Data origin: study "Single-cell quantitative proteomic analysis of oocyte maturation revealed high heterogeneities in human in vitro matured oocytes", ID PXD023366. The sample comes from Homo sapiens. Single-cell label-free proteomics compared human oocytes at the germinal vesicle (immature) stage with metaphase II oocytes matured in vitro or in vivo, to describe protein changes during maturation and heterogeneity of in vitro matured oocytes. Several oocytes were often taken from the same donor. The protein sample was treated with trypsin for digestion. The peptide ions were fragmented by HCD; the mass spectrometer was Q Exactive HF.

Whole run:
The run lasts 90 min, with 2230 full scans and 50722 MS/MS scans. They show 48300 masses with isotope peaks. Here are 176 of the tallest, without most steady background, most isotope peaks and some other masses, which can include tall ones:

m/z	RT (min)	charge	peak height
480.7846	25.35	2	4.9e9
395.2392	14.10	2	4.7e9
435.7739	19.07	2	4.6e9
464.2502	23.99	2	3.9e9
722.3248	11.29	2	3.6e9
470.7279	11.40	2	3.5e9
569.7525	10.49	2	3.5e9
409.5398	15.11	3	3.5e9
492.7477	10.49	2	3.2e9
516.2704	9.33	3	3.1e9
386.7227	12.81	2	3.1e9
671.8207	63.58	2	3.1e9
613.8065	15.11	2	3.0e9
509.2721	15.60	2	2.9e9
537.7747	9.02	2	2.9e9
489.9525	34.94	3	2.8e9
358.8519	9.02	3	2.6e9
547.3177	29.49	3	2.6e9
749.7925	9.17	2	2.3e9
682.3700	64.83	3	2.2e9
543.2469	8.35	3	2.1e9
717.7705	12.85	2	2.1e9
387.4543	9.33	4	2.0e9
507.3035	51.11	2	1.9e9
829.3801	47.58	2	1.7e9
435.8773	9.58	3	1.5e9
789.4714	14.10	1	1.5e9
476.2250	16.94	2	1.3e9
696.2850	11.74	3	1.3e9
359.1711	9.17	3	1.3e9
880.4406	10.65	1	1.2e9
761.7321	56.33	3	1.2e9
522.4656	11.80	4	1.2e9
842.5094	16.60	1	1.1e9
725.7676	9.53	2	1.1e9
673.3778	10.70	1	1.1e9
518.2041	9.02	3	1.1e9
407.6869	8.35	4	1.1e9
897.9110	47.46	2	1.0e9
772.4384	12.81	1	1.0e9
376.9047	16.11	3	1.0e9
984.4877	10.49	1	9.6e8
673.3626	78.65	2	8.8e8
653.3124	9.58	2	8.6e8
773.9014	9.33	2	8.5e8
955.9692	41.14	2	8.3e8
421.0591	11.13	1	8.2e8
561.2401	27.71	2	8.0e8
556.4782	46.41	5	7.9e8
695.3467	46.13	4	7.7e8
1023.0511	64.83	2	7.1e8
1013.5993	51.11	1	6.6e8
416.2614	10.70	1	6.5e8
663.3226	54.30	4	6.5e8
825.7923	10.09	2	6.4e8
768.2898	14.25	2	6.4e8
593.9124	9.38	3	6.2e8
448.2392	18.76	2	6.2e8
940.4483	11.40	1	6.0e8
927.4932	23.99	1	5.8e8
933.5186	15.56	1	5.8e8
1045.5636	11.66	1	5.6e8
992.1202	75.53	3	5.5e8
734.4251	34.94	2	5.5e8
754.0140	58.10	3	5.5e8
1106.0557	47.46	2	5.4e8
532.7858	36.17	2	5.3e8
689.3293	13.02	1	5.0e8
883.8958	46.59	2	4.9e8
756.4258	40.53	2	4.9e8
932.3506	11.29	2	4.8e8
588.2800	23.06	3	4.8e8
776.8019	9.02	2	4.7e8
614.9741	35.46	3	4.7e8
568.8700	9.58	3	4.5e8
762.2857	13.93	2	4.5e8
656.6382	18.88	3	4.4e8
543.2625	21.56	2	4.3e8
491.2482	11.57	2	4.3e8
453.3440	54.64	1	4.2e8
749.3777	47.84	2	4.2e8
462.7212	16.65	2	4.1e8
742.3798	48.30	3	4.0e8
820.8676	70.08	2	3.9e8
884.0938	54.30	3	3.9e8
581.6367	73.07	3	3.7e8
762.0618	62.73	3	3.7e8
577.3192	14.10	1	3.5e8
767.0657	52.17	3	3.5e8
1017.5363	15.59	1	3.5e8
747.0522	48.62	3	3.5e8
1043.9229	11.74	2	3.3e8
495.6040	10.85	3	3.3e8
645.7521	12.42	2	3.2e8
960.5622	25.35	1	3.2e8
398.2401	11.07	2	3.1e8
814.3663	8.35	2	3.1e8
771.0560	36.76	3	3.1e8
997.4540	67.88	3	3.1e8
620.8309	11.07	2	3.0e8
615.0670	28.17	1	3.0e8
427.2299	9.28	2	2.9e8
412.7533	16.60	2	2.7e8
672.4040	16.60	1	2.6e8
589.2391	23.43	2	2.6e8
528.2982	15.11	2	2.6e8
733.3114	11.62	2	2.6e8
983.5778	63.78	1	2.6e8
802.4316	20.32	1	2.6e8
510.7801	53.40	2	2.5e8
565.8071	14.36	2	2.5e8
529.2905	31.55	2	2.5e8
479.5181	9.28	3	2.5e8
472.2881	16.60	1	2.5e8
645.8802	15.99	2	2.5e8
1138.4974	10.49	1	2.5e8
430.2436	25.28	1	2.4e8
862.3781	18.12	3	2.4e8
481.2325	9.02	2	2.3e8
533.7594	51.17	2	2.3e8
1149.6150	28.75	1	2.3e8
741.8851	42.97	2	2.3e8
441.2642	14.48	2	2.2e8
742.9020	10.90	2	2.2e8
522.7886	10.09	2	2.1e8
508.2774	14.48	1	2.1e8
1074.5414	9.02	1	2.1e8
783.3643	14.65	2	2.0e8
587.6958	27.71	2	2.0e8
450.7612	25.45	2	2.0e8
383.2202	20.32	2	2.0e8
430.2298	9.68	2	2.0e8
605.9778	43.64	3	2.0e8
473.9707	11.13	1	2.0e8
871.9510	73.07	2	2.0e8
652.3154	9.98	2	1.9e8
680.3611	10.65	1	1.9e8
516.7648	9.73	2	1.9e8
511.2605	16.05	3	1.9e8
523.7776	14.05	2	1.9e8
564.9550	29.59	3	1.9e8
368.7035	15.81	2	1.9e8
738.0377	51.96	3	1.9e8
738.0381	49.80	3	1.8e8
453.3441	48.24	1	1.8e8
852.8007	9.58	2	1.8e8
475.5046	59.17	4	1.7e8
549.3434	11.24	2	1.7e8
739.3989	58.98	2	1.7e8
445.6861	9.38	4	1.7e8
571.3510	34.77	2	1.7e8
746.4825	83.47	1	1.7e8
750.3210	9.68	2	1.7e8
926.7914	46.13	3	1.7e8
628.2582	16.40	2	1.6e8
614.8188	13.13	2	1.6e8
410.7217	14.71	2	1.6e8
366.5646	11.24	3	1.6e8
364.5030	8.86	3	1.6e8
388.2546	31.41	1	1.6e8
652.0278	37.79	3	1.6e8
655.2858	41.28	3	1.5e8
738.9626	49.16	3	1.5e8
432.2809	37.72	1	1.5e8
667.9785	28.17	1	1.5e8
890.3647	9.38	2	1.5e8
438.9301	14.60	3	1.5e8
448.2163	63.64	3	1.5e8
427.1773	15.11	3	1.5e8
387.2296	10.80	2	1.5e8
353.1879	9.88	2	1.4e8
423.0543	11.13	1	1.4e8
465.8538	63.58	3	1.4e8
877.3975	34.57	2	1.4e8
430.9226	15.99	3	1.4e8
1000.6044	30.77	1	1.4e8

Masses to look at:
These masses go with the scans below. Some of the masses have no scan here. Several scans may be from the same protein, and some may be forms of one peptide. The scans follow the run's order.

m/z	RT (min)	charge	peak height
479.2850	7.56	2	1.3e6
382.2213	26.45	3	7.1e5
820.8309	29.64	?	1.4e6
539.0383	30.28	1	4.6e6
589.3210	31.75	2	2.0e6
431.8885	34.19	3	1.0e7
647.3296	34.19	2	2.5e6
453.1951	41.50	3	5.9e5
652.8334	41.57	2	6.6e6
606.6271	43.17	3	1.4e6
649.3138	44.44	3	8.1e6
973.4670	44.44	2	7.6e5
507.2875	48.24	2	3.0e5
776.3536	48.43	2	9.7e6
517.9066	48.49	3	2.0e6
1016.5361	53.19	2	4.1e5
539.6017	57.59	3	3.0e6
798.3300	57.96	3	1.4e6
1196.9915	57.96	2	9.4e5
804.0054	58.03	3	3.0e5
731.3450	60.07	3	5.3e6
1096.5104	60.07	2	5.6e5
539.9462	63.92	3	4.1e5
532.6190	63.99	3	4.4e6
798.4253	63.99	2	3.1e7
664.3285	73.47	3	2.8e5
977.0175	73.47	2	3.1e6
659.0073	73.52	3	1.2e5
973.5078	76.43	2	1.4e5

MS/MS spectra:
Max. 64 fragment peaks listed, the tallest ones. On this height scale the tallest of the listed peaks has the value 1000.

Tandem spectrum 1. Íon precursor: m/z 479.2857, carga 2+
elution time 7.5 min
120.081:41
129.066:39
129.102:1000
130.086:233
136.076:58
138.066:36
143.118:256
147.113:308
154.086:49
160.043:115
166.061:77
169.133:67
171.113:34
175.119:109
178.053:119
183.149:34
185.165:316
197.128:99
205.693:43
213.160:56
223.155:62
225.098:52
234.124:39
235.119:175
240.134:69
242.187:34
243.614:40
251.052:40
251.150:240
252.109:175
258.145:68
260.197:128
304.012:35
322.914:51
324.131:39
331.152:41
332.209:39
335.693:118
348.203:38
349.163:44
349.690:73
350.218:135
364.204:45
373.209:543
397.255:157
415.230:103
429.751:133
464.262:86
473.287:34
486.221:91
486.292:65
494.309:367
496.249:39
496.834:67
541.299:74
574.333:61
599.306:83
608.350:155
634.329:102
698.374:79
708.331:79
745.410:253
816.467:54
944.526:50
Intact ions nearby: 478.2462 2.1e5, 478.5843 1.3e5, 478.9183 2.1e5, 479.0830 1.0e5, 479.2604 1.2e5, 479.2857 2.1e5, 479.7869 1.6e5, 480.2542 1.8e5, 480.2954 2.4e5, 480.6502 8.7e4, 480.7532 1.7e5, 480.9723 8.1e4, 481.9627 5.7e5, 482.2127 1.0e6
Rank 1: VLHNPHLK (0.99)
Labelled peaks: 129.10 is y1-H2O, 130.09 is y1-NH3, 147.11 is y1, 185.17 is a2, 213.16 is b2, 223.16 is internal LH-CO, 235.12 is internal PH, 242.19 is y2-H2O, 251.15 is internal LH, 252.11 is internal HN, 260.20 is y2, 332.21 is b3-H2O, 348.20 is internal PHL, 349.16 is internal HNP, 349.69 is b6^2, 350.22 is b3, 373.21 is y6^2, 397.26 is y3, 429.75 is y7^2, 464.26 is b4, 486.22 is internal HNPH, 494.31 is y4, 608.35 is y5, 698.37 is b6, 745.41 is y6

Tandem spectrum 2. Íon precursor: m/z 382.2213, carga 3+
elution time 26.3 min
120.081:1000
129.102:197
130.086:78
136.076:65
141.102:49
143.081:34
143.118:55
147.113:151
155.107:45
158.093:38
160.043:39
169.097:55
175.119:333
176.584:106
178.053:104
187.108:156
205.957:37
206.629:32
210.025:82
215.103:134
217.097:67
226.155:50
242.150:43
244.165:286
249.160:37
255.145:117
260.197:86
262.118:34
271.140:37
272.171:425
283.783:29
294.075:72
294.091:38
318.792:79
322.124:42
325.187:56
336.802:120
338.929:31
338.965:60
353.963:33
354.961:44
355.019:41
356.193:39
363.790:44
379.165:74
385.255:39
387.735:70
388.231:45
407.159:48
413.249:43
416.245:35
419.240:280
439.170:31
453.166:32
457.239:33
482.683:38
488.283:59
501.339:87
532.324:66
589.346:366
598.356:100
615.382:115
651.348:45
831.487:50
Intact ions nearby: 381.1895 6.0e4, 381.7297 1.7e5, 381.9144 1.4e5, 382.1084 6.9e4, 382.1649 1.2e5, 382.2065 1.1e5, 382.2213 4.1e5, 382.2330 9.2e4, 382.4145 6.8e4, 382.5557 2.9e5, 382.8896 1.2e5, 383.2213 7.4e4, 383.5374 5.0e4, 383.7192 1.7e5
Rank 1: KAEFIKGSHK (0.40) / none of these (0.60)
Labelled peaks: 120.08 is imm(F), 129.10 is y1-H2O, 130.09 is y1-NH3, 147.11 is y1, 387.74 is b7^2, 589.35 is b5

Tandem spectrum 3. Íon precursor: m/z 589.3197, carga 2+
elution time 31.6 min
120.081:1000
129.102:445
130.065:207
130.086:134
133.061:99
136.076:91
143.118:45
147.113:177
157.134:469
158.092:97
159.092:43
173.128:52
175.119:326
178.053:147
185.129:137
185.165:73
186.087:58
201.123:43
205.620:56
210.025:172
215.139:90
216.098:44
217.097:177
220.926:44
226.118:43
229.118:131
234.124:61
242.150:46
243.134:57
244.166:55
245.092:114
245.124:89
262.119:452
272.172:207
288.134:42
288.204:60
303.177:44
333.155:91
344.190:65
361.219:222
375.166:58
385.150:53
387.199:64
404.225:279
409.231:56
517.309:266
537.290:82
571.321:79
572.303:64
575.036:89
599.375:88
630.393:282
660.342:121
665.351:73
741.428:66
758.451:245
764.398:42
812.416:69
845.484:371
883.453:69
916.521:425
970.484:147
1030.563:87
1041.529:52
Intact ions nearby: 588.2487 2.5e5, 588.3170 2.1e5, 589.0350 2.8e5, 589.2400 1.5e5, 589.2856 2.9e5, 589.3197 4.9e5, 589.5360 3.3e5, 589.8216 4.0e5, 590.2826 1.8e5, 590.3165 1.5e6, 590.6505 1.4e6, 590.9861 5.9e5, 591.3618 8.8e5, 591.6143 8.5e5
Rank 1: FNASQLITQR (0.99)
Labelled peaks: 120.08 is imm(F), 158.09 is y1-NH3, 175.12 is y1, 186.09 is internal NA, 215.14 is internal IT, 216.10 is internal SQ, 234.12 is a2, 242.15 is internal QL, 245.09 is b2-NH3, 262.12 is b2, 303.18 is y2, 333.16 is b3, 387.20 is y3-NH3, 404.23 is y3, 517.31 is y4, 630.39 is y5, 741.43 is y6-NH3, 758.45 is y6, 845.48 is y7, 916.52 is y8, 1030.56 is y9

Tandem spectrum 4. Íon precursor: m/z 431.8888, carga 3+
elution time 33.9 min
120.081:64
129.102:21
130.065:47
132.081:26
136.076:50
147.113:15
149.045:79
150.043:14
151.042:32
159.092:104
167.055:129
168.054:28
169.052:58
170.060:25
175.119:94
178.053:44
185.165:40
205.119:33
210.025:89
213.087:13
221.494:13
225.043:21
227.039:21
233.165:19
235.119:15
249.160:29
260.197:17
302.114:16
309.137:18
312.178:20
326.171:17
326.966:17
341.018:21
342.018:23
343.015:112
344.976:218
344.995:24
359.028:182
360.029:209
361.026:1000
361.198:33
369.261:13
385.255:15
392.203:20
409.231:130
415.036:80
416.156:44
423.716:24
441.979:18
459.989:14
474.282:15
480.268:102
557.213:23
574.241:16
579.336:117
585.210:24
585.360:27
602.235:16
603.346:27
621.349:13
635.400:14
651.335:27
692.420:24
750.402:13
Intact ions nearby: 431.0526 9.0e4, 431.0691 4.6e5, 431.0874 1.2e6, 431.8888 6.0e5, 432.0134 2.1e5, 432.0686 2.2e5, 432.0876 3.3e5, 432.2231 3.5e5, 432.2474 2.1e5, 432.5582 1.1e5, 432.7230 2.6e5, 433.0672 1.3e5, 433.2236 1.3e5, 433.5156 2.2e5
Rank 1: WDNWIVAPHR (0.99)
Labelled peaks: 159.09 is imm(W), 175.12 is y1, 205.12 is y3^2, 302.11 is b2, 312.18 is y2, 392.20 is y3-NH3, 409.23 is y3, 416.16 is b3, 480.27 is y4, 574.24 is a4, 579.34 is y5, 585.21 is b4-NH3, 602.24 is b4, 692.42 is y6

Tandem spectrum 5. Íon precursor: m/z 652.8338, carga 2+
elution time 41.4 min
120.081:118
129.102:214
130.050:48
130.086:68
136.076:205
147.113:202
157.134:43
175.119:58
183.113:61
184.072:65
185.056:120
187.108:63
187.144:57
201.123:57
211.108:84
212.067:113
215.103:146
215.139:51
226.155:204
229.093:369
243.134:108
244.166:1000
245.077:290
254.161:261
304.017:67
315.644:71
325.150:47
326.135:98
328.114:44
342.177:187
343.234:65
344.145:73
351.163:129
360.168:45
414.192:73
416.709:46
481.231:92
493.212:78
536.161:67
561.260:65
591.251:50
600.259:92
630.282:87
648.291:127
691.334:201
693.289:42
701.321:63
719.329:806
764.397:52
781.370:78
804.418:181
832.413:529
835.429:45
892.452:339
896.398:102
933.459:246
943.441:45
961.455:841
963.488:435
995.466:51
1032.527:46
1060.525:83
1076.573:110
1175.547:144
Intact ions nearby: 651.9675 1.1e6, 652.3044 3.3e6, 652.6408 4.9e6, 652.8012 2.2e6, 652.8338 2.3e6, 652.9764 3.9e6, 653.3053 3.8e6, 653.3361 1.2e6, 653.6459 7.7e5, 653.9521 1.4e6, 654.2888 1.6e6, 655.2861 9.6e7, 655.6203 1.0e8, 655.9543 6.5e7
Rank 1: NNLAGAEELFAR (0.99)
Labelled peaks: 120.08 is imm(F), 175.12 is y1, 212.07 is b2-NH3, 229.09 is b2, 325.15 is b3-NH3, 342.18 is b3, 764.40 is y6, 835.43 is y7, 892.45 is y8, 963.49 is y9, 1076.57 is y10

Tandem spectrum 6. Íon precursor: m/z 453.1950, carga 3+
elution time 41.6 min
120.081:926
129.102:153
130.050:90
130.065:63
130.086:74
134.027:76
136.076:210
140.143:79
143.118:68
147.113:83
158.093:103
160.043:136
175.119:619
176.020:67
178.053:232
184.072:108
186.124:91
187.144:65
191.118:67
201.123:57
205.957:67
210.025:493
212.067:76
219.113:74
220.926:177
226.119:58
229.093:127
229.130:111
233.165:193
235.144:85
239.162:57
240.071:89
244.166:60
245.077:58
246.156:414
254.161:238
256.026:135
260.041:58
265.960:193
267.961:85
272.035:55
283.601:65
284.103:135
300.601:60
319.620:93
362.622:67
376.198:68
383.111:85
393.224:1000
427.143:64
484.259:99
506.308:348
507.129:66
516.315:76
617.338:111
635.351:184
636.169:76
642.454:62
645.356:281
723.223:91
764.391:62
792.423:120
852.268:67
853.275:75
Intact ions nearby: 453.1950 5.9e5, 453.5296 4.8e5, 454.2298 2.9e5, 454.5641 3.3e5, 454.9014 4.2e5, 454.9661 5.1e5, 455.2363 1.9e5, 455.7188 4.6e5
Rank 1: NNLAGAEELFAR with an iron(III) ion in place of three protons (+52.911 Da); the site is not settled (0.90)
Labelled peaks: 120.08 is imm(F), 158.09 is y1-NH3, 175.12 is y1, 191.12 is internal FA-CO, 212.07 is b2-NH3, 219.11 is internal FA, 229.09 is b2, 229.13 is y2-NH3, 246.16 is y2, 376.20 is y3-NH3, 393.22 is y3, 506.31 is y4, 617.34 is y5-H2O, 635.35 is y5, 723.22 is b7, 852.27 is b8

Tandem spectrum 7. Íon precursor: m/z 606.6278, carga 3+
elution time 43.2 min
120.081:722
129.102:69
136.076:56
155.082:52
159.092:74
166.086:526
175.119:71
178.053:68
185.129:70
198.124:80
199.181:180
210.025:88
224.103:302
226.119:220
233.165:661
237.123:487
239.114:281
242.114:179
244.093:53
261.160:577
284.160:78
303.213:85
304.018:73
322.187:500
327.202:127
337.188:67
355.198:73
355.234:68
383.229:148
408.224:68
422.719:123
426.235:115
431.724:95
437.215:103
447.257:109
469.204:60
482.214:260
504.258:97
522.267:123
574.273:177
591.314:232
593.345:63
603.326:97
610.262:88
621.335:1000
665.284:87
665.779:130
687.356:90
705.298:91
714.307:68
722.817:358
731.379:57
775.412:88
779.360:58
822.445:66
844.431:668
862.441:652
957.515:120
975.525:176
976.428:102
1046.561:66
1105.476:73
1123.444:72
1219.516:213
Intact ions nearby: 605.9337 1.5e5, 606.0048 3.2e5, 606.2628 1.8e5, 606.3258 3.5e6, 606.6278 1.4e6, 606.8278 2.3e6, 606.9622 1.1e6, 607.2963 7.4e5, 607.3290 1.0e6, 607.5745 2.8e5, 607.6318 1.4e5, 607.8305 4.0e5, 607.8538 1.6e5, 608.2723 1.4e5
Rank 1: FLLPQNEC[+57.0215]ELHDFR (0.99)
Labelled peaks: 120.08 is imm(F), 175.12 is y1, 233.17 is a2, 261.16 is b2, 322.19 is y2, 437.22 is y3, 469.20 is internal PQNE, 482.21 is y11^3, 574.27 is y4, 610.26 is y9^2, 665.28 is y10-H2O^2, 665.78 is y10-NH3^2, 687.36 is y5, 714.31 is y11-NH3^2, 722.82 is y11^2, 779.36 is y12^2, 976.43 is y7, 1105.48 is y8, 1219.52 is y9

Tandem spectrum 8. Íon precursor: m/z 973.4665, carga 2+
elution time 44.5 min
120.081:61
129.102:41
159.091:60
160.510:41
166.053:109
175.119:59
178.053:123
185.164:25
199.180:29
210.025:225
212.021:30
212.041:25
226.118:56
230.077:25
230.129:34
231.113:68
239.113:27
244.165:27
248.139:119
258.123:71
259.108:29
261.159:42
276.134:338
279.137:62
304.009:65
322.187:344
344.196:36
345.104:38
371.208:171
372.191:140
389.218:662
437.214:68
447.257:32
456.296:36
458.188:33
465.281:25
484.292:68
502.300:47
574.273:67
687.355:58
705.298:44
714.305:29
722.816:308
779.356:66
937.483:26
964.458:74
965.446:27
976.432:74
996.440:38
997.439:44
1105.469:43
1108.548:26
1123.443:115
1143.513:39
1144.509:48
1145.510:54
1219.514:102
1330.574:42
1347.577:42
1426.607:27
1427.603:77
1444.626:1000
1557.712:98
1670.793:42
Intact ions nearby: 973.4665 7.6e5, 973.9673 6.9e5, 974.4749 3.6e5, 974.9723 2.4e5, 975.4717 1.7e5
Compared with scan 7, the neutral mass is about 128.06 Da heavier. Shared peaks include scan 7's y3, y4, y5, y7, y8, y9, y11^2 and y12^2. Shifted by that mass: scan 7's b2 to 389.22 (b3 here).
Rank 1: QFLLPQNEC[+57.0215]ELHDFR (0.99)
Labelled peaks: 120.08 is imm(F), 175.12 is y1, 226.12 is internal PQ, 248.14 is a2, 258.12 is b2-H2O, 259.11 is b2-NH3, 261.16 is internal FL, 276.13 is b2, 322.19 is y2, 371.21 is b3-H2O, 372.19 is b3-NH3, 389.22 is b3, 437.21 is y3, 484.29 is b4-H2O, 502.30 is b4, 574.27 is y4, 687.36 is y5, 714.31 is y11-NH3^2, 722.82 is y11^2, 779.36 is y12^2, 964.46 is precursor-H2O^2, 976.43 is y7, 1105.47 is y8, 1219.51 is y9, 1347.58 is y10, 1426.61 is y11-H2O, 1427.60 is y11-NH3, 1444.63 is y11, 1557.71 is y12, 1670.79 is y13

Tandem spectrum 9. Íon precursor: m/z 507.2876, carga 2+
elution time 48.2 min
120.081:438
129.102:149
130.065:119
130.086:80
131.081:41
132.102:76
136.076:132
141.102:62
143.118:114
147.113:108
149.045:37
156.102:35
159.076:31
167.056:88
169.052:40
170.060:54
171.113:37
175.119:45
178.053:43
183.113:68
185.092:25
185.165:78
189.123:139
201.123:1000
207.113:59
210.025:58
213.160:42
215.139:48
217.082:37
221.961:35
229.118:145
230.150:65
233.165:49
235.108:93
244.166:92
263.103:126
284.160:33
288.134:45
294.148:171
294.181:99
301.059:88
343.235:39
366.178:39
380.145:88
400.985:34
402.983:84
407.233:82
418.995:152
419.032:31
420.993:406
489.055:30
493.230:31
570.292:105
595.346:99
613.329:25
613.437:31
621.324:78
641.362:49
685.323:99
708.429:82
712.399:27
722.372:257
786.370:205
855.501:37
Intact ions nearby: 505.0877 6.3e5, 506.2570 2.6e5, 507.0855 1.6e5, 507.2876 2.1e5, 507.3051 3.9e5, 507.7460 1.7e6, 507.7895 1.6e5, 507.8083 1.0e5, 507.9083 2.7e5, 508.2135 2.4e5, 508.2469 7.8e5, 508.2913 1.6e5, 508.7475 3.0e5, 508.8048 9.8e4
Rank 1: ASFLTTVFK (0.90)
Labelled peaks: 120.08 is imm(F), 129.10 is y1-H2O, 130.09 is y1-NH3, 131.08 is a2, 147.11 is y1, 159.08 is b2, 288.13 is b3-H2O, 294.18 is y2, 595.35 is y5, 621.32 is b6, 708.43 is y6, 855.50 is y7

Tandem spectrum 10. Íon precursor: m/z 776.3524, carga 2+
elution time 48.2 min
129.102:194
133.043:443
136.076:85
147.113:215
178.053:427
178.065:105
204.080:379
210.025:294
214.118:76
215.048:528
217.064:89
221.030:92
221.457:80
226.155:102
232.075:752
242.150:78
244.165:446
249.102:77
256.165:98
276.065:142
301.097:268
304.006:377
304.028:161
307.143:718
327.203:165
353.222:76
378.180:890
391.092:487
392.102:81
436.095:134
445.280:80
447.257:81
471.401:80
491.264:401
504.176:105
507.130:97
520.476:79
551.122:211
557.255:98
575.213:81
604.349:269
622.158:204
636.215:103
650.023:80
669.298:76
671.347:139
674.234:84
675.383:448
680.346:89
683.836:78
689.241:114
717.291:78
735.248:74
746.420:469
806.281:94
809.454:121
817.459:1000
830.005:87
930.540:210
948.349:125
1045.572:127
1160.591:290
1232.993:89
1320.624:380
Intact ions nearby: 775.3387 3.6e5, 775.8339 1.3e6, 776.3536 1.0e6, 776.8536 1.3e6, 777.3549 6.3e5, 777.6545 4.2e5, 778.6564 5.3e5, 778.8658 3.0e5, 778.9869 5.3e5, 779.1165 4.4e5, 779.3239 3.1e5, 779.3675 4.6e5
Rank 1: AC[+57.0215]C[+57.0215]DDIAAALIAC[+57.0215]K (0.99)
Labelled peaks: 129.10 is y1-H2O, 133.04 is imm(C(cam)), 147.11 is y1, 204.08 is a2, 214.12 is internal AAA, 232.08 is b2, 256.17 is internal IAA, 276.07 is internal C[+57.0215]D, 307.14 is y2, 327.20 is internal IAAA, 378.18 is y3, 391.09 is internal C[+57.0215]DD, 392.10 is b3, 436.10 is internal C[+57.0215]C[+57.0215]D, 491.26 is y4, 504.18 is internal C[+57.0215]DDI, 507.13 is b4, 551.12 is internal C[+57.0215]C[+57.0215]DD, 604.35 is y5, 622.16 is b5, 675.38 is y6, 735.25 is b6, 746.42 is y7, 806.28 is b7, 817.46 is y8, 930.54 is y9, 948.35 is b9, 1045.57 is y10, 1160.59 is y11, 1320.62 is y12

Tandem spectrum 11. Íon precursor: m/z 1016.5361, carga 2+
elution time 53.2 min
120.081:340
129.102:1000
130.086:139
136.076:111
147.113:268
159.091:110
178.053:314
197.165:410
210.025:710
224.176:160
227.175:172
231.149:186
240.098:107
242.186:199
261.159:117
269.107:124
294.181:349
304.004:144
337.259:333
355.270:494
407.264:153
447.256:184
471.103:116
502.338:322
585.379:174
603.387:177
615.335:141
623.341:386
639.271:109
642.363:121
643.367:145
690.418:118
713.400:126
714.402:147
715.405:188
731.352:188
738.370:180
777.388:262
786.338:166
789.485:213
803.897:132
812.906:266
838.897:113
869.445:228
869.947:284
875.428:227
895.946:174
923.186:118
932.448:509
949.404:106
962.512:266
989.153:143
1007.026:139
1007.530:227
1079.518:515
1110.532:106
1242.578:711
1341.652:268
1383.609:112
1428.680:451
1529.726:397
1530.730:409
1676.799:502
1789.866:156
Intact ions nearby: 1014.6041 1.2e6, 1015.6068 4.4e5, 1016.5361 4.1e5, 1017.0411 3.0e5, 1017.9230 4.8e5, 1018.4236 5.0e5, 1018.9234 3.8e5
Rank 1: KLIFTSVYFGHDSELFK isolated at M+1 (0.99)
Labelled peaks: 120.08 is imm(F), 129.10 is y1-H2O, 130.09 is y1-NH3, 136.08 is imm(Y), 147.11 is y1, 224.18 is b2-H2O, 227.18 is internal LI, 242.19 is b2, 261.16 is internal IF, 294.18 is y2, 337.26 is b3-H2O, 355.27 is b3, 407.26 is y3, 502.34 is b4, 585.38 is b5-H2O, 603.39 is b5, 623.34 is y5, 690.42 is b6, 738.37 is y6, 789.49 is b7, 803.90 is b14-H2O^2, 812.91 is b14^2, 838.90 is y14^2, 869.45 is b15^2, 869.95 is b15^2 13C, 875.43 is y7, 932.45 is y8, 1007.03 is precursor-H2O^2, 1007.53 is precursor-H2O^2 13C, 1079.52 is y9, 1242.58 is y10, 1341.65 is y11, 1428.68 is y12, 1529.73 is y13, 1530.73 is y13 13C, 1676.80 is y14, 1789.87 is y15

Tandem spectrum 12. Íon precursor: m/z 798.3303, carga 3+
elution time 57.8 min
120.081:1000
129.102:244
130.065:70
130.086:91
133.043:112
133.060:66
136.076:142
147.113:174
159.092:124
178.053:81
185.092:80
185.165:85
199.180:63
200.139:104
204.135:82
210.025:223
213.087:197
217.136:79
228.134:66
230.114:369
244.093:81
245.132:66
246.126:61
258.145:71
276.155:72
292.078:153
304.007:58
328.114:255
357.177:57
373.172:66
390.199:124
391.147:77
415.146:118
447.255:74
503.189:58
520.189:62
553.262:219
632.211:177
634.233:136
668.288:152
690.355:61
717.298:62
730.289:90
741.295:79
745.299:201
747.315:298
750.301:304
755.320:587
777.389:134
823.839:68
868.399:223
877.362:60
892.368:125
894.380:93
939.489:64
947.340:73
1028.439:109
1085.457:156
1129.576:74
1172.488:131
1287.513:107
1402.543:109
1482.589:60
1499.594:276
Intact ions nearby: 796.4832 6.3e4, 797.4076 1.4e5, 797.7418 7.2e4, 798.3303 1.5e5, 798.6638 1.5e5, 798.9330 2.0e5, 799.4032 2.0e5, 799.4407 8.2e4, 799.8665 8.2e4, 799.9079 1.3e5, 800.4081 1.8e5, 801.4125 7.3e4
Rank 1: MC[+57.0215]VENIFPDDSGC[+57.0215]ISDYNEK (0.99)
Labelled peaks: 120.08 is imm(F), 129.10 is y1-H2O, 130.09 is y1-NH3, 133.04 is imm(C(cam)), 136.08 is imm(Y), 147.11 is y1, 185.09 is internal PD-CO, 200.14 is internal NI-CO, 213.09 is internal PD, 228.13 is internal NI, 244.09 is internal EN, 258.15 is y2-H2O, 276.16 is y2, 292.08 is b2, 328.11 is internal PDD, 357.18 is internal ENI, 373.17 is y3-NH3, 390.20 is y3, 391.15 is b3, 415.15 is internal PDDS, 503.19 is internal C[+57.0215]VEN, 520.19 is b4, 553.26 is y4, 634.23 is b5, 668.29 is y5, 730.29 is b6-NH3, 741.30 is y13-H2O^2, 747.32 is b6, 750.30 is y13^2, 755.32 is y6, 823.84 is y14^2, 868.40 is y7, 877.36 is b7-NH3, 894.38 is b7, 1028.44 is y8, 1085.46 is y9, 1172.49 is y10, 1287.51 is y11, 1402.54 is y12, 1499.59 is y13

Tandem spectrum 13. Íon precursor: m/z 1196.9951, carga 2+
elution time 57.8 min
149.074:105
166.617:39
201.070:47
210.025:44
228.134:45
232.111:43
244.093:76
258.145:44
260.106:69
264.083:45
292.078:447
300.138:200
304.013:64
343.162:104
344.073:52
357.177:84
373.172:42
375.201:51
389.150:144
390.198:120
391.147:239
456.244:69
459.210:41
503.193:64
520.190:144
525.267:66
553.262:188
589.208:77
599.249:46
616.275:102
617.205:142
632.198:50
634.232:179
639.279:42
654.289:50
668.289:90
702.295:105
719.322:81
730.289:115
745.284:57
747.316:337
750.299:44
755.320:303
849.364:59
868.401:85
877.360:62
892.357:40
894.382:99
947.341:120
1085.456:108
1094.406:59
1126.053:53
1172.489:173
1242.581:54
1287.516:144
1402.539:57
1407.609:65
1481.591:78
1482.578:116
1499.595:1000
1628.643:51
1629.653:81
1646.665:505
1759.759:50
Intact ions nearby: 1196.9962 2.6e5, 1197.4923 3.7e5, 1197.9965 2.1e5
The same neutral mass as scan 12, in a different charge state and at about the same time. The peaks in common include scan 12's y6, y7, y9, y10, y11, y12, y13 and y13^2.
Rank 1: MC[+57.0215]VENIFPDDSGC[+57.0215]ISDYNEK (0.99)
Labelled peaks: 228.13 is internal NI, 232.11 is internal C[+57.0215]V-CO, 244.09 is internal EN, 258.15 is y2-H2O, 260.11 is internal C[+57.0215]V, 264.08 is a2, 292.08 is b2, 343.16 is internal VEN, 357.18 is internal ENI, 373.17 is y3-NH3, 375.20 is internal NIF, 389.15 is internal C[+57.0215]VE, 390.20 is y3, 391.15 is b3, 456.24 is internal VENI, 503.19 is internal C[+57.0215]VEN, 520.19 is b4, 553.26 is y4, 617.21 is b5-NH3, 632.20 is internal PDDSGC[+57.0215], 634.23 is b5, 668.29 is y5, 719.32 is a6, 730.29 is b6-NH3, 747.32 is b6, 750.30 is y13^2, 755.32 is y6, 868.40 is y7, 877.36 is b7-NH3, 894.38 is b7, 1085.46 is y9, 1172.49 is y10, 1287.52 is y11, 1402.54 is y12, 1481.59 is y13-H2O, 1482.58 is y13-NH3, 1499.60 is y13, 1628.64 is y14-H2O, 1629.65 is y14-H2O 13C, 1646.67 is y14, 1759.76 is y15

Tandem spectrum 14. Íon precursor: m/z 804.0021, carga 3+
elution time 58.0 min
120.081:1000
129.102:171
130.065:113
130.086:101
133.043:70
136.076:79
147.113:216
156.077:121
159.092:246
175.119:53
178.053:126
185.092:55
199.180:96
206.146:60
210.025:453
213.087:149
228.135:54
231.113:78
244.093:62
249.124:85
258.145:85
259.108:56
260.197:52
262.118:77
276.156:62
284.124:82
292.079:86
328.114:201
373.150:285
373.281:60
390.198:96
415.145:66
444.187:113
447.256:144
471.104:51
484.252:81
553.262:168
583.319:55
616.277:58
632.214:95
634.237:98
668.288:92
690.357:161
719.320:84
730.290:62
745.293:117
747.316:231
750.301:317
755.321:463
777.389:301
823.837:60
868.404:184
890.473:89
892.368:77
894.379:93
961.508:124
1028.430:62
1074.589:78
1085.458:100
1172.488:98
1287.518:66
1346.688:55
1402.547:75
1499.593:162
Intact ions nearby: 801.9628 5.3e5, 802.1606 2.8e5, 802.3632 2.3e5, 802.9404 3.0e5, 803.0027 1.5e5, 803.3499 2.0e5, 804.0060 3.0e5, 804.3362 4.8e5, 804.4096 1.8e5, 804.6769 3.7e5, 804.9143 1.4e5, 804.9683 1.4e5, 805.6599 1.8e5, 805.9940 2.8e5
Rank 1: M[+15.9949]C[+57.0215]VENIFPDDSGC[+57.0215]ISDYNEK isolated at M+1 (0.98)
Labelled peaks: 120.08 is imm(F), 129.10 is y1-H2O, 130.09 is y1-NH3, 133.04 is imm(C(cam)), 136.08 is imm(Y), 147.11 is y1, 185.09 is internal PD-CO, 213.09 is internal PD, 228.14 is internal NI, 244.09 is internal EN, 258.15 is y2-H2O, 276.16 is y2, 328.11 is internal PDD, 390.20 is y3, 415.15 is internal PDDS, 553.26 is y4, 632.21 is b5-H2O, 668.29 is y5, 745.29 is b6-H2O, 750.30 is y13^2, 755.32 is y6, 823.84 is y14^2, 868.40 is y7, 892.37 is b7-H2O, 1028.43 is y8, 1085.46 is y9, 1172.49 is y10, 1287.52 is y11, 1402.55 is y12, 1499.59 is y13

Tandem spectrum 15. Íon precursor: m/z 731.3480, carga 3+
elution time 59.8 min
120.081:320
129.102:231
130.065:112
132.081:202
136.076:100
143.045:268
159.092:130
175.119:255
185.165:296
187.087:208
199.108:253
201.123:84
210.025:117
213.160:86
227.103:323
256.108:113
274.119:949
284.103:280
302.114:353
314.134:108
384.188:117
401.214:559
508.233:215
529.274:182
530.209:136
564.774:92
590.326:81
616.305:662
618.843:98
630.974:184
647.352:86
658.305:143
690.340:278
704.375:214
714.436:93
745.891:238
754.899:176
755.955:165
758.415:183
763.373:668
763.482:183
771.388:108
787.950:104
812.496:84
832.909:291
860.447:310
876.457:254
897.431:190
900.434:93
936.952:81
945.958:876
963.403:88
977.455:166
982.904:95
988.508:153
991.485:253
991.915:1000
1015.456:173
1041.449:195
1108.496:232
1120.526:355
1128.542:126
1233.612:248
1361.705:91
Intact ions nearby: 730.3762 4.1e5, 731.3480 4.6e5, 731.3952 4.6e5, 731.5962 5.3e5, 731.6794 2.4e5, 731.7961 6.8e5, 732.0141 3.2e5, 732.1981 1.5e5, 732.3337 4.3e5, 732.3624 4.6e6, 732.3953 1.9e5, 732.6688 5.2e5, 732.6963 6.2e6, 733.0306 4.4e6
Rank 1: DWPESSEKIEDIFSQPER (0.99)
Labelled peaks: 120.08 is imm(F), 159.09 is imm(W), 175.12 is y1, 199.11 is internal PE-CO, 227.10 is internal PE, 274.12 is a2, 284.10 is b2-H2O, 302.11 is b2, 314.13 is internal PES, 384.19 is y3-NH3, 401.21 is y3, 529.27 is y4, 530.21 is internal PESSE, 616.31 is y5, 630.97 is y16^3, 658.31 is internal PESSEK, 763.37 is y6, 832.91 is y14^2, 876.46 is y7, 897.43 is y15^2, 936.95 is y16-H2O^2, 945.96 is y16^2, 991.49 is y8, 1120.53 is y9, 1233.61 is y10, 1361.71 is y11

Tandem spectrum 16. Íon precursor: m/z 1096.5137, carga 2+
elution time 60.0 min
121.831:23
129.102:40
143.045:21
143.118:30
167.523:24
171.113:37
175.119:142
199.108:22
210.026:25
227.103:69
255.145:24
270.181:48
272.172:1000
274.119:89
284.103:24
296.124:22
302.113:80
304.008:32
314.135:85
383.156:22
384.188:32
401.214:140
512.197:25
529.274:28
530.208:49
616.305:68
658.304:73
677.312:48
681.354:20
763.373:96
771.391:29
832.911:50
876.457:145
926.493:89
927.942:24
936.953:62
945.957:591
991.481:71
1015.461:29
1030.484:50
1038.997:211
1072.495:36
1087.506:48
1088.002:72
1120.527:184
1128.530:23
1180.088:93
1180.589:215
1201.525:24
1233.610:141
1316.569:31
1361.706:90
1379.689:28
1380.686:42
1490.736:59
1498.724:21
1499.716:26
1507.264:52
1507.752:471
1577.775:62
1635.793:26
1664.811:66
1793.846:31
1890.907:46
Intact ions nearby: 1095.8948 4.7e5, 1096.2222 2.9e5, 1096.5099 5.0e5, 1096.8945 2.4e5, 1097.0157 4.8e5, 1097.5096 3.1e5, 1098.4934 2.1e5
Same neutral mass as scan 15, in a different charge state and at about the same time. The peaks in common include that scan's y6, y7, y8, y9, y10, y11, y14^2 and y16^2.
Rank 1: DWPESSEKIEDIFSQPER (0.98)
Labelled peaks: 175.12 is y1, 199.11 is internal PE-CO, 227.10 is internal PE, 274.12 is a2, 284.10 is b2-H2O, 296.12 is internal PES-H2O, 302.11 is b2, 314.14 is internal PES, 384.19 is y3-NH3, 401.21 is y3, 529.27 is y4, 530.21 is internal PESSE, 616.31 is y5, 658.30 is internal PESSEK, 681.35 is y11^2, 763.37 is y6, 832.91 is y14^2, 876.46 is y7, 936.95 is y16-H2O^2, 945.96 is y16^2, 991.48 is y8, 1030.48 is y17-NH3^2, 1039.00 is y17^2, 1072.50 is b9, 1087.51 is precursor-H2O^2, 1088.00 is precursor-NH3^2, 1120.53 is y9, 1233.61 is y10, 1316.57 is b11, 1361.71 is y11, 1490.74 is y12, 1577.78 is y13, 1664.81 is y14, 1793.85 is y15, 1890.91 is y16

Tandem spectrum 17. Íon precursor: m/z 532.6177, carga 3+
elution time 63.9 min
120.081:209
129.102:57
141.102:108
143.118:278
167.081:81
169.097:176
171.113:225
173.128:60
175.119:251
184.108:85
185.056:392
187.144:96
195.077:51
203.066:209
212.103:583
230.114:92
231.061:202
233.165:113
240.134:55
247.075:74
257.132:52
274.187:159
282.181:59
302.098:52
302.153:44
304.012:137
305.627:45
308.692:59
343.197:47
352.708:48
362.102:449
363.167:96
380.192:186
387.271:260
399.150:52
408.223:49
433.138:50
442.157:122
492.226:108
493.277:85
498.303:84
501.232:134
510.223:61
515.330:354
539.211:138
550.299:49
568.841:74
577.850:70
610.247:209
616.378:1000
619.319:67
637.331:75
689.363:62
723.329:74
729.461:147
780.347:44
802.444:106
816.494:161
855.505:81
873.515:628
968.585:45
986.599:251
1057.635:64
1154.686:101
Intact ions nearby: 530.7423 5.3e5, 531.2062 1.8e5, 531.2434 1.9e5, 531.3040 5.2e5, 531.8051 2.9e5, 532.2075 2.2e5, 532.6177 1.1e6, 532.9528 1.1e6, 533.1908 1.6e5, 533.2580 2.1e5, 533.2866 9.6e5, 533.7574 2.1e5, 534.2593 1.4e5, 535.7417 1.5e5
Rank 1: DDPNPAIGSITQLVR (0.99)
Labelled peaks: 141.10 is internal PA-CO, 143.12 is internal IG-CO, 169.10 is internal PA, 171.11 is internal IG, 175.12 is y1, 184.11 is internal PN-CO, 203.07 is a2, 212.10 is internal PN, 230.11 is internal TQ, 231.06 is b2, 274.19 is y2, 282.18 is internal PAI, 308.69 is y5^2, 343.20 is internal ITQ, 380.19 is internal PNPA, 387.27 is y3, 442.16 is b4, 493.28 is internal PNPAI, 498.30 is y4-NH3, 515.33 is y4, 539.21 is b5, 550.30 is internal PNPAIG, 568.84 is y11-H2O^2, 577.85 is y11^2, 610.25 is b6, 616.38 is y5, 723.33 is b7, 729.46 is y6, 780.35 is b8, 816.49 is y7, 855.51 is y8-H2O, 873.52 is y8, 968.59 is y9-H2O, 986.60 is y9, 1057.64 is y10, 1154.69 is y11

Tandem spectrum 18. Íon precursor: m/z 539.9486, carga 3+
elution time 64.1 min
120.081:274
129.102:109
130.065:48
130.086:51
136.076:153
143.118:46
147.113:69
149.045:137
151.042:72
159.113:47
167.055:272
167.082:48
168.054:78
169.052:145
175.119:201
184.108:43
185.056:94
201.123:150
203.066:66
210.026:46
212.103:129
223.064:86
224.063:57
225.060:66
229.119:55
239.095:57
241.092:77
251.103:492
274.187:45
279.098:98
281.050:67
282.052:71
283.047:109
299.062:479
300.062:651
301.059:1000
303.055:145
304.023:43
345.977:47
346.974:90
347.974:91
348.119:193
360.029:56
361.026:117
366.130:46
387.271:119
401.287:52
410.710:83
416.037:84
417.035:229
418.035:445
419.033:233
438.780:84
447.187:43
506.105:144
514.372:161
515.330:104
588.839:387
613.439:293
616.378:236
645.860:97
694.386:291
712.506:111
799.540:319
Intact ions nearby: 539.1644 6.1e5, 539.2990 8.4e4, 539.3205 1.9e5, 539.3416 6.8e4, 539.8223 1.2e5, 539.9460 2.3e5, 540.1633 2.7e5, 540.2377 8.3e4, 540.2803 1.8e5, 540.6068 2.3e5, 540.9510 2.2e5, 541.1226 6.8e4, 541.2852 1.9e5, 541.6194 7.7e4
Rank 1: unidentified

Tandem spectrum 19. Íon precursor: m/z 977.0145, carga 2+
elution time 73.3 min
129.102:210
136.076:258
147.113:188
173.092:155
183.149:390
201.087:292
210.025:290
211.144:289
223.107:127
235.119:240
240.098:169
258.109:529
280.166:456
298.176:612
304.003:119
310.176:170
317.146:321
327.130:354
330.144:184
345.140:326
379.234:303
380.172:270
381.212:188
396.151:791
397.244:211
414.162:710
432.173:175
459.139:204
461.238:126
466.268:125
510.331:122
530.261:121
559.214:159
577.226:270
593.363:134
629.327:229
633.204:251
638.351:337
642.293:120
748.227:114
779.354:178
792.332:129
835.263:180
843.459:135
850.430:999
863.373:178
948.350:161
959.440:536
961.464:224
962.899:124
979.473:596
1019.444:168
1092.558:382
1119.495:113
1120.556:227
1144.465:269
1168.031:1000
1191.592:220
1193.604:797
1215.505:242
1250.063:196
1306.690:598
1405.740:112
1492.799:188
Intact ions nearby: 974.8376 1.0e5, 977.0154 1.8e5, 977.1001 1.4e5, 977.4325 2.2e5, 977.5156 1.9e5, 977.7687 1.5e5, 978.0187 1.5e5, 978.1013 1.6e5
Rank 1: YSPLSVLTIEPDGSIAYK (0.99)
Labelled peaks: 129.10 is y1-H2O, 136.08 is imm(Y), 147.11 is y1, 223.11 is a2, 280.17 is internal SPL-H2O, 298.18 is internal SPL, 310.18 is y2, 330.14 is b3-H2O, 381.21 is y3, 397.24 is internal PLSV, 461.24 is b4, 510.33 is internal PLSVL, 530.26 is b5-H2O, 629.33 is b6-H2O, 638.35 is y6, 843.46 is b8-H2O, 850.43 is y8, 961.46 is y9-H2O, 979.47 is y9, 1092.56 is y10, 1193.60 is y11, 1306.69 is y12, 1492.80 is y14

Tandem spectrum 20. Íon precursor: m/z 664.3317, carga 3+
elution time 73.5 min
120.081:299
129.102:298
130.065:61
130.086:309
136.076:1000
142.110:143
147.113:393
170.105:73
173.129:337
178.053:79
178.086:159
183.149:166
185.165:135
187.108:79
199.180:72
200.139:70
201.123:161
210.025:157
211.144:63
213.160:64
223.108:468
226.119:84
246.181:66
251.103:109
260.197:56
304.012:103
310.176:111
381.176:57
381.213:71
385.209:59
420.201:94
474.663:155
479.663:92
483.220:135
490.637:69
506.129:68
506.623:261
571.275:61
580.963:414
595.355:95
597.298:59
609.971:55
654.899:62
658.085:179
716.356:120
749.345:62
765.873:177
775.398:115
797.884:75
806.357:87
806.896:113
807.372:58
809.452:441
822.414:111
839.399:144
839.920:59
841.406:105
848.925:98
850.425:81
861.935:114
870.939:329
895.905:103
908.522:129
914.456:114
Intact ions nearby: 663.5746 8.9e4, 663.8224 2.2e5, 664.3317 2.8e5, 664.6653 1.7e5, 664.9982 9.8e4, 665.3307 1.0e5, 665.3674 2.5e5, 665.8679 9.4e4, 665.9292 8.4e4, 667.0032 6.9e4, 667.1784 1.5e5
Rank 1: YSPLSVLTIEPDGSIAYK and a potassium ion in place of a proton (+37.956 Da), position not fixed by the fragments (0.40) / none of these (0.60)
Labelled peaks: 129.10 is y1-H2O, 130.09 is y1-NH3, 136.08 is imm(Y), 147.11 is y1, 223.11 is a2, 251.10 is b2, 310.18 is y2, 381.21 is y3, 385.21 is internal SPLS, 580.96 is y16^3, 609.97 is y17^3, 765.87 is y14^2, 822.41 is y15^2, 850.43 is y8, 861.94 is y16-H2O^2, 870.94 is y16^2, 914.46 is y17^2

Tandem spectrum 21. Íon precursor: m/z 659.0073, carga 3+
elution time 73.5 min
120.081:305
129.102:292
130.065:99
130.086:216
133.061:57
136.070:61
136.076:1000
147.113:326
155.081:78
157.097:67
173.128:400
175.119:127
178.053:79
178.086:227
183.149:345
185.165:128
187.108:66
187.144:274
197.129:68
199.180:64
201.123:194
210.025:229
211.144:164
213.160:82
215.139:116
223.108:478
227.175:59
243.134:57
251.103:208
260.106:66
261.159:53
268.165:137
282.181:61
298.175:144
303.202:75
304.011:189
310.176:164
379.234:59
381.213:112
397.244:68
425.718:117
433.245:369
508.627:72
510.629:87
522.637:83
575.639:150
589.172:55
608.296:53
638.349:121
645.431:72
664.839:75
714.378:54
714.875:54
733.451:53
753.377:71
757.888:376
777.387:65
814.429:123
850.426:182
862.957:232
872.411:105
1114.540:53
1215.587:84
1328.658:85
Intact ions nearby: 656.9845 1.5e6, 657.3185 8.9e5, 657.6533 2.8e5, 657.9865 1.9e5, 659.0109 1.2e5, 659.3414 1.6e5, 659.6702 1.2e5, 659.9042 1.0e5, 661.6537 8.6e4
Compared with scan 19, this peptide measures about 21.99 Da heavier. The peaks in common include scan 19's y1, y2, y3, y6 and y8. Shifted by that mass: scan 19's y10 to 1114.54, y11 to 1215.59, y12 to 1328.66.
Rank 1: YSPLSVLTIEPDGSIAYK and a sodium ion in place of a proton (+21.982 Da), position not fixed by the fragments (0.90)
Labelled peaks: 129.10 is y1-H2O, 130.09 is y1-NH3, 136.08 is imm(Y), 147.11 is y1, 173.13 is internal LS-CO, 183.15 is internal PL-CO, 185.17 is internal VL-CO, 187.11 is internal SV, 187.14 is internal LT-CO, 197.13 is internal LT-H2O, 201.12 is internal LS, 211.14 is internal PL, 213.16 is internal VL, 215.14 is internal LT, 223.11 is a2, 251.10 is b2, 298.18 is internal SPL, 310.18 is y2, 381.21 is y3, 397.24 is internal PLSV, 425.72 is y8^2, 575.64 is y16^3, 608.30 is y11^2, 638.35 is y6, 664.84 is y12^2, 714.38 is y13^2, 714.88 is y13^2 13C, 753.38 is y7, 757.89 is y14^2, 814.43 is y15^2, 850.43 is y8, 862.96 is y16^2, 1114.54 is y10, 1215.59 is y11, 1328.66 is y12

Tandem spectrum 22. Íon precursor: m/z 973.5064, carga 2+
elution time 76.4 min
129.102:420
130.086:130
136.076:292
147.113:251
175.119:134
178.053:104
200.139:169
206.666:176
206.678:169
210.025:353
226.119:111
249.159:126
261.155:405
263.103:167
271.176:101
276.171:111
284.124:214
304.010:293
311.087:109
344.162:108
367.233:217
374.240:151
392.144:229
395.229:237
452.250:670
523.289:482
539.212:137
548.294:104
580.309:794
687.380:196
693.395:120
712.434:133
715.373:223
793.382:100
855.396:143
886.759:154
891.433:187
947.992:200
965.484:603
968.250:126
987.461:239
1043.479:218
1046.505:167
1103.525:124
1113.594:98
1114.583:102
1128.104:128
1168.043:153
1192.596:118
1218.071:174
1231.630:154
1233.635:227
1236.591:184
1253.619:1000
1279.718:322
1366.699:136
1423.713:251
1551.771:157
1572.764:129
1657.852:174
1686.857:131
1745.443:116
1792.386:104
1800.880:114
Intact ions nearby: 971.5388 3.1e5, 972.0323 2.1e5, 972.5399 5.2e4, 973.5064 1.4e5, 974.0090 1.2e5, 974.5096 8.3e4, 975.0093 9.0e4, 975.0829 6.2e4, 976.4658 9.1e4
Rank 1: IFITMM[+15.9949]SKSVRMMLNK (0.40) / IFITM[+15.9949]MSKSVRMMLNK (0.30) / IFITMMSKSVRM[+15.9949]MLNK (0.05) / IFITMMSKSVRMM[+15.9949]LNK (0.05)
The doubt is over which residue is modified.
Labelled peaks (first sequence): 129.10 is y1-H2O, 130.09 is y1-NH3, 147.11 is y1, 261.16 is b2, 374.24 is b3, 891.43 is b15-H2O^2, 1423.71 is b12-H2O, 1572.76 is b13

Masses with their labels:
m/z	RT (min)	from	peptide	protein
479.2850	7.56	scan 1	VLHNPHLK	NLRP9
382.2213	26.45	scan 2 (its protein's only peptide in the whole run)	KAEFIKGSHK (only a guess)	ZNF423, if the peptide is right (rests on one peptide)
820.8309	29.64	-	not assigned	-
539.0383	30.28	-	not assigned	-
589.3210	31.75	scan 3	FNASQLITQR	PHB2
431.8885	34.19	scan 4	WDNWIVAPHR	GDF9
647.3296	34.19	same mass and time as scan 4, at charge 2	WDNWIVAPHR	GDF9
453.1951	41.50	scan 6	NNLAGAEELFAR with an iron(III) ion in place of three protons (+52.911 Da); the site is not settled	CLTC
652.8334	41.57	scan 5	NNLAGAEELFAR	CLTC
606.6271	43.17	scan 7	FLLPQNEC[+57.0215]ELHDFR	GDF9
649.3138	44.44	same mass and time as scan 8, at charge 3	QFLLPQNEC[+57.0215]ELHDFR	GDF9
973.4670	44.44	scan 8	QFLLPQNEC[+57.0215]ELHDFR	GDF9
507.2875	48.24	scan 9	ASFLTTVFK	NLRP9
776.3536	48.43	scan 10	AC[+57.0215]C[+57.0215]DDIAAALIAC[+57.0215]K	NLRP9
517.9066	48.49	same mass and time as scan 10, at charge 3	AC[+57.0215]C[+57.0215]DDIAAALIAC[+57.0215]K	NLRP9
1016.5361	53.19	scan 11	KLIFTSVYFGHDSELFK isolated at M+1	NLRP9
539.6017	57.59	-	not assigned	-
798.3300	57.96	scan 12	MC[+57.0215]VENIFPDDSGC[+57.0215]ISDYNEK	NLRP9
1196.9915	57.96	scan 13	MC[+57.0215]VENIFPDDSGC[+57.0215]ISDYNEK	NLRP9
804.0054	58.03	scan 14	M[+15.9949]C[+57.0215]VENIFPDDSGC[+57.0215]ISDYNEK isolated at M+1	NLRP9
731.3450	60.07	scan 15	DWPESSEKIEDIFSQPER	NLRP9
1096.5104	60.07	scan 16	DWPESSEKIEDIFSQPER	NLRP9
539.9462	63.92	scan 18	not assigned	-
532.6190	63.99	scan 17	DDPNPAIGSITQLVR	NLRP9
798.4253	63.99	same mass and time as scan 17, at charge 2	DDPNPAIGSITQLVR	NLRP9
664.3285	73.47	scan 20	YSPLSVLTIEPDGSIAYK and a potassium ion in place of a proton (+37.956 Da), position not fixed by the fragments (only a guess)	GDF9, if the peptide is right
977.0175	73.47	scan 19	YSPLSVLTIEPDGSIAYK	GDF9
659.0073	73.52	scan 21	YSPLSVLTIEPDGSIAYK, carrying a sodium ion in place of a proton (+21.982 Da) at an undetermined site	GDF9
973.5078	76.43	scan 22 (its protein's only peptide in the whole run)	IFITMM[+15.9949]SKSVRMMLNK (site uncertain)	CYP4Z2P (rests on one peptide)

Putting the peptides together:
- Scans 1, 9, 10, 11, 12, 13, 14, 15, 16 and 17: 7 peptides of NACHT, LRR and PYD domains-containing protein 9 (NLRP9, Q7RTR0). These scans cover residues 205-222, 369-377, 464-478, 596-615, 663-679, 681-688 and 900-913 of its 991 residues.
- Scans 4, 7, 8, 19 and 21: 4 peptides of Growth/differentiation factor 9 (GDF9, O60383). These scans cover residues 345-359, 367-376 and 424-441 of its 454 residues. Scan 20 may belong here too.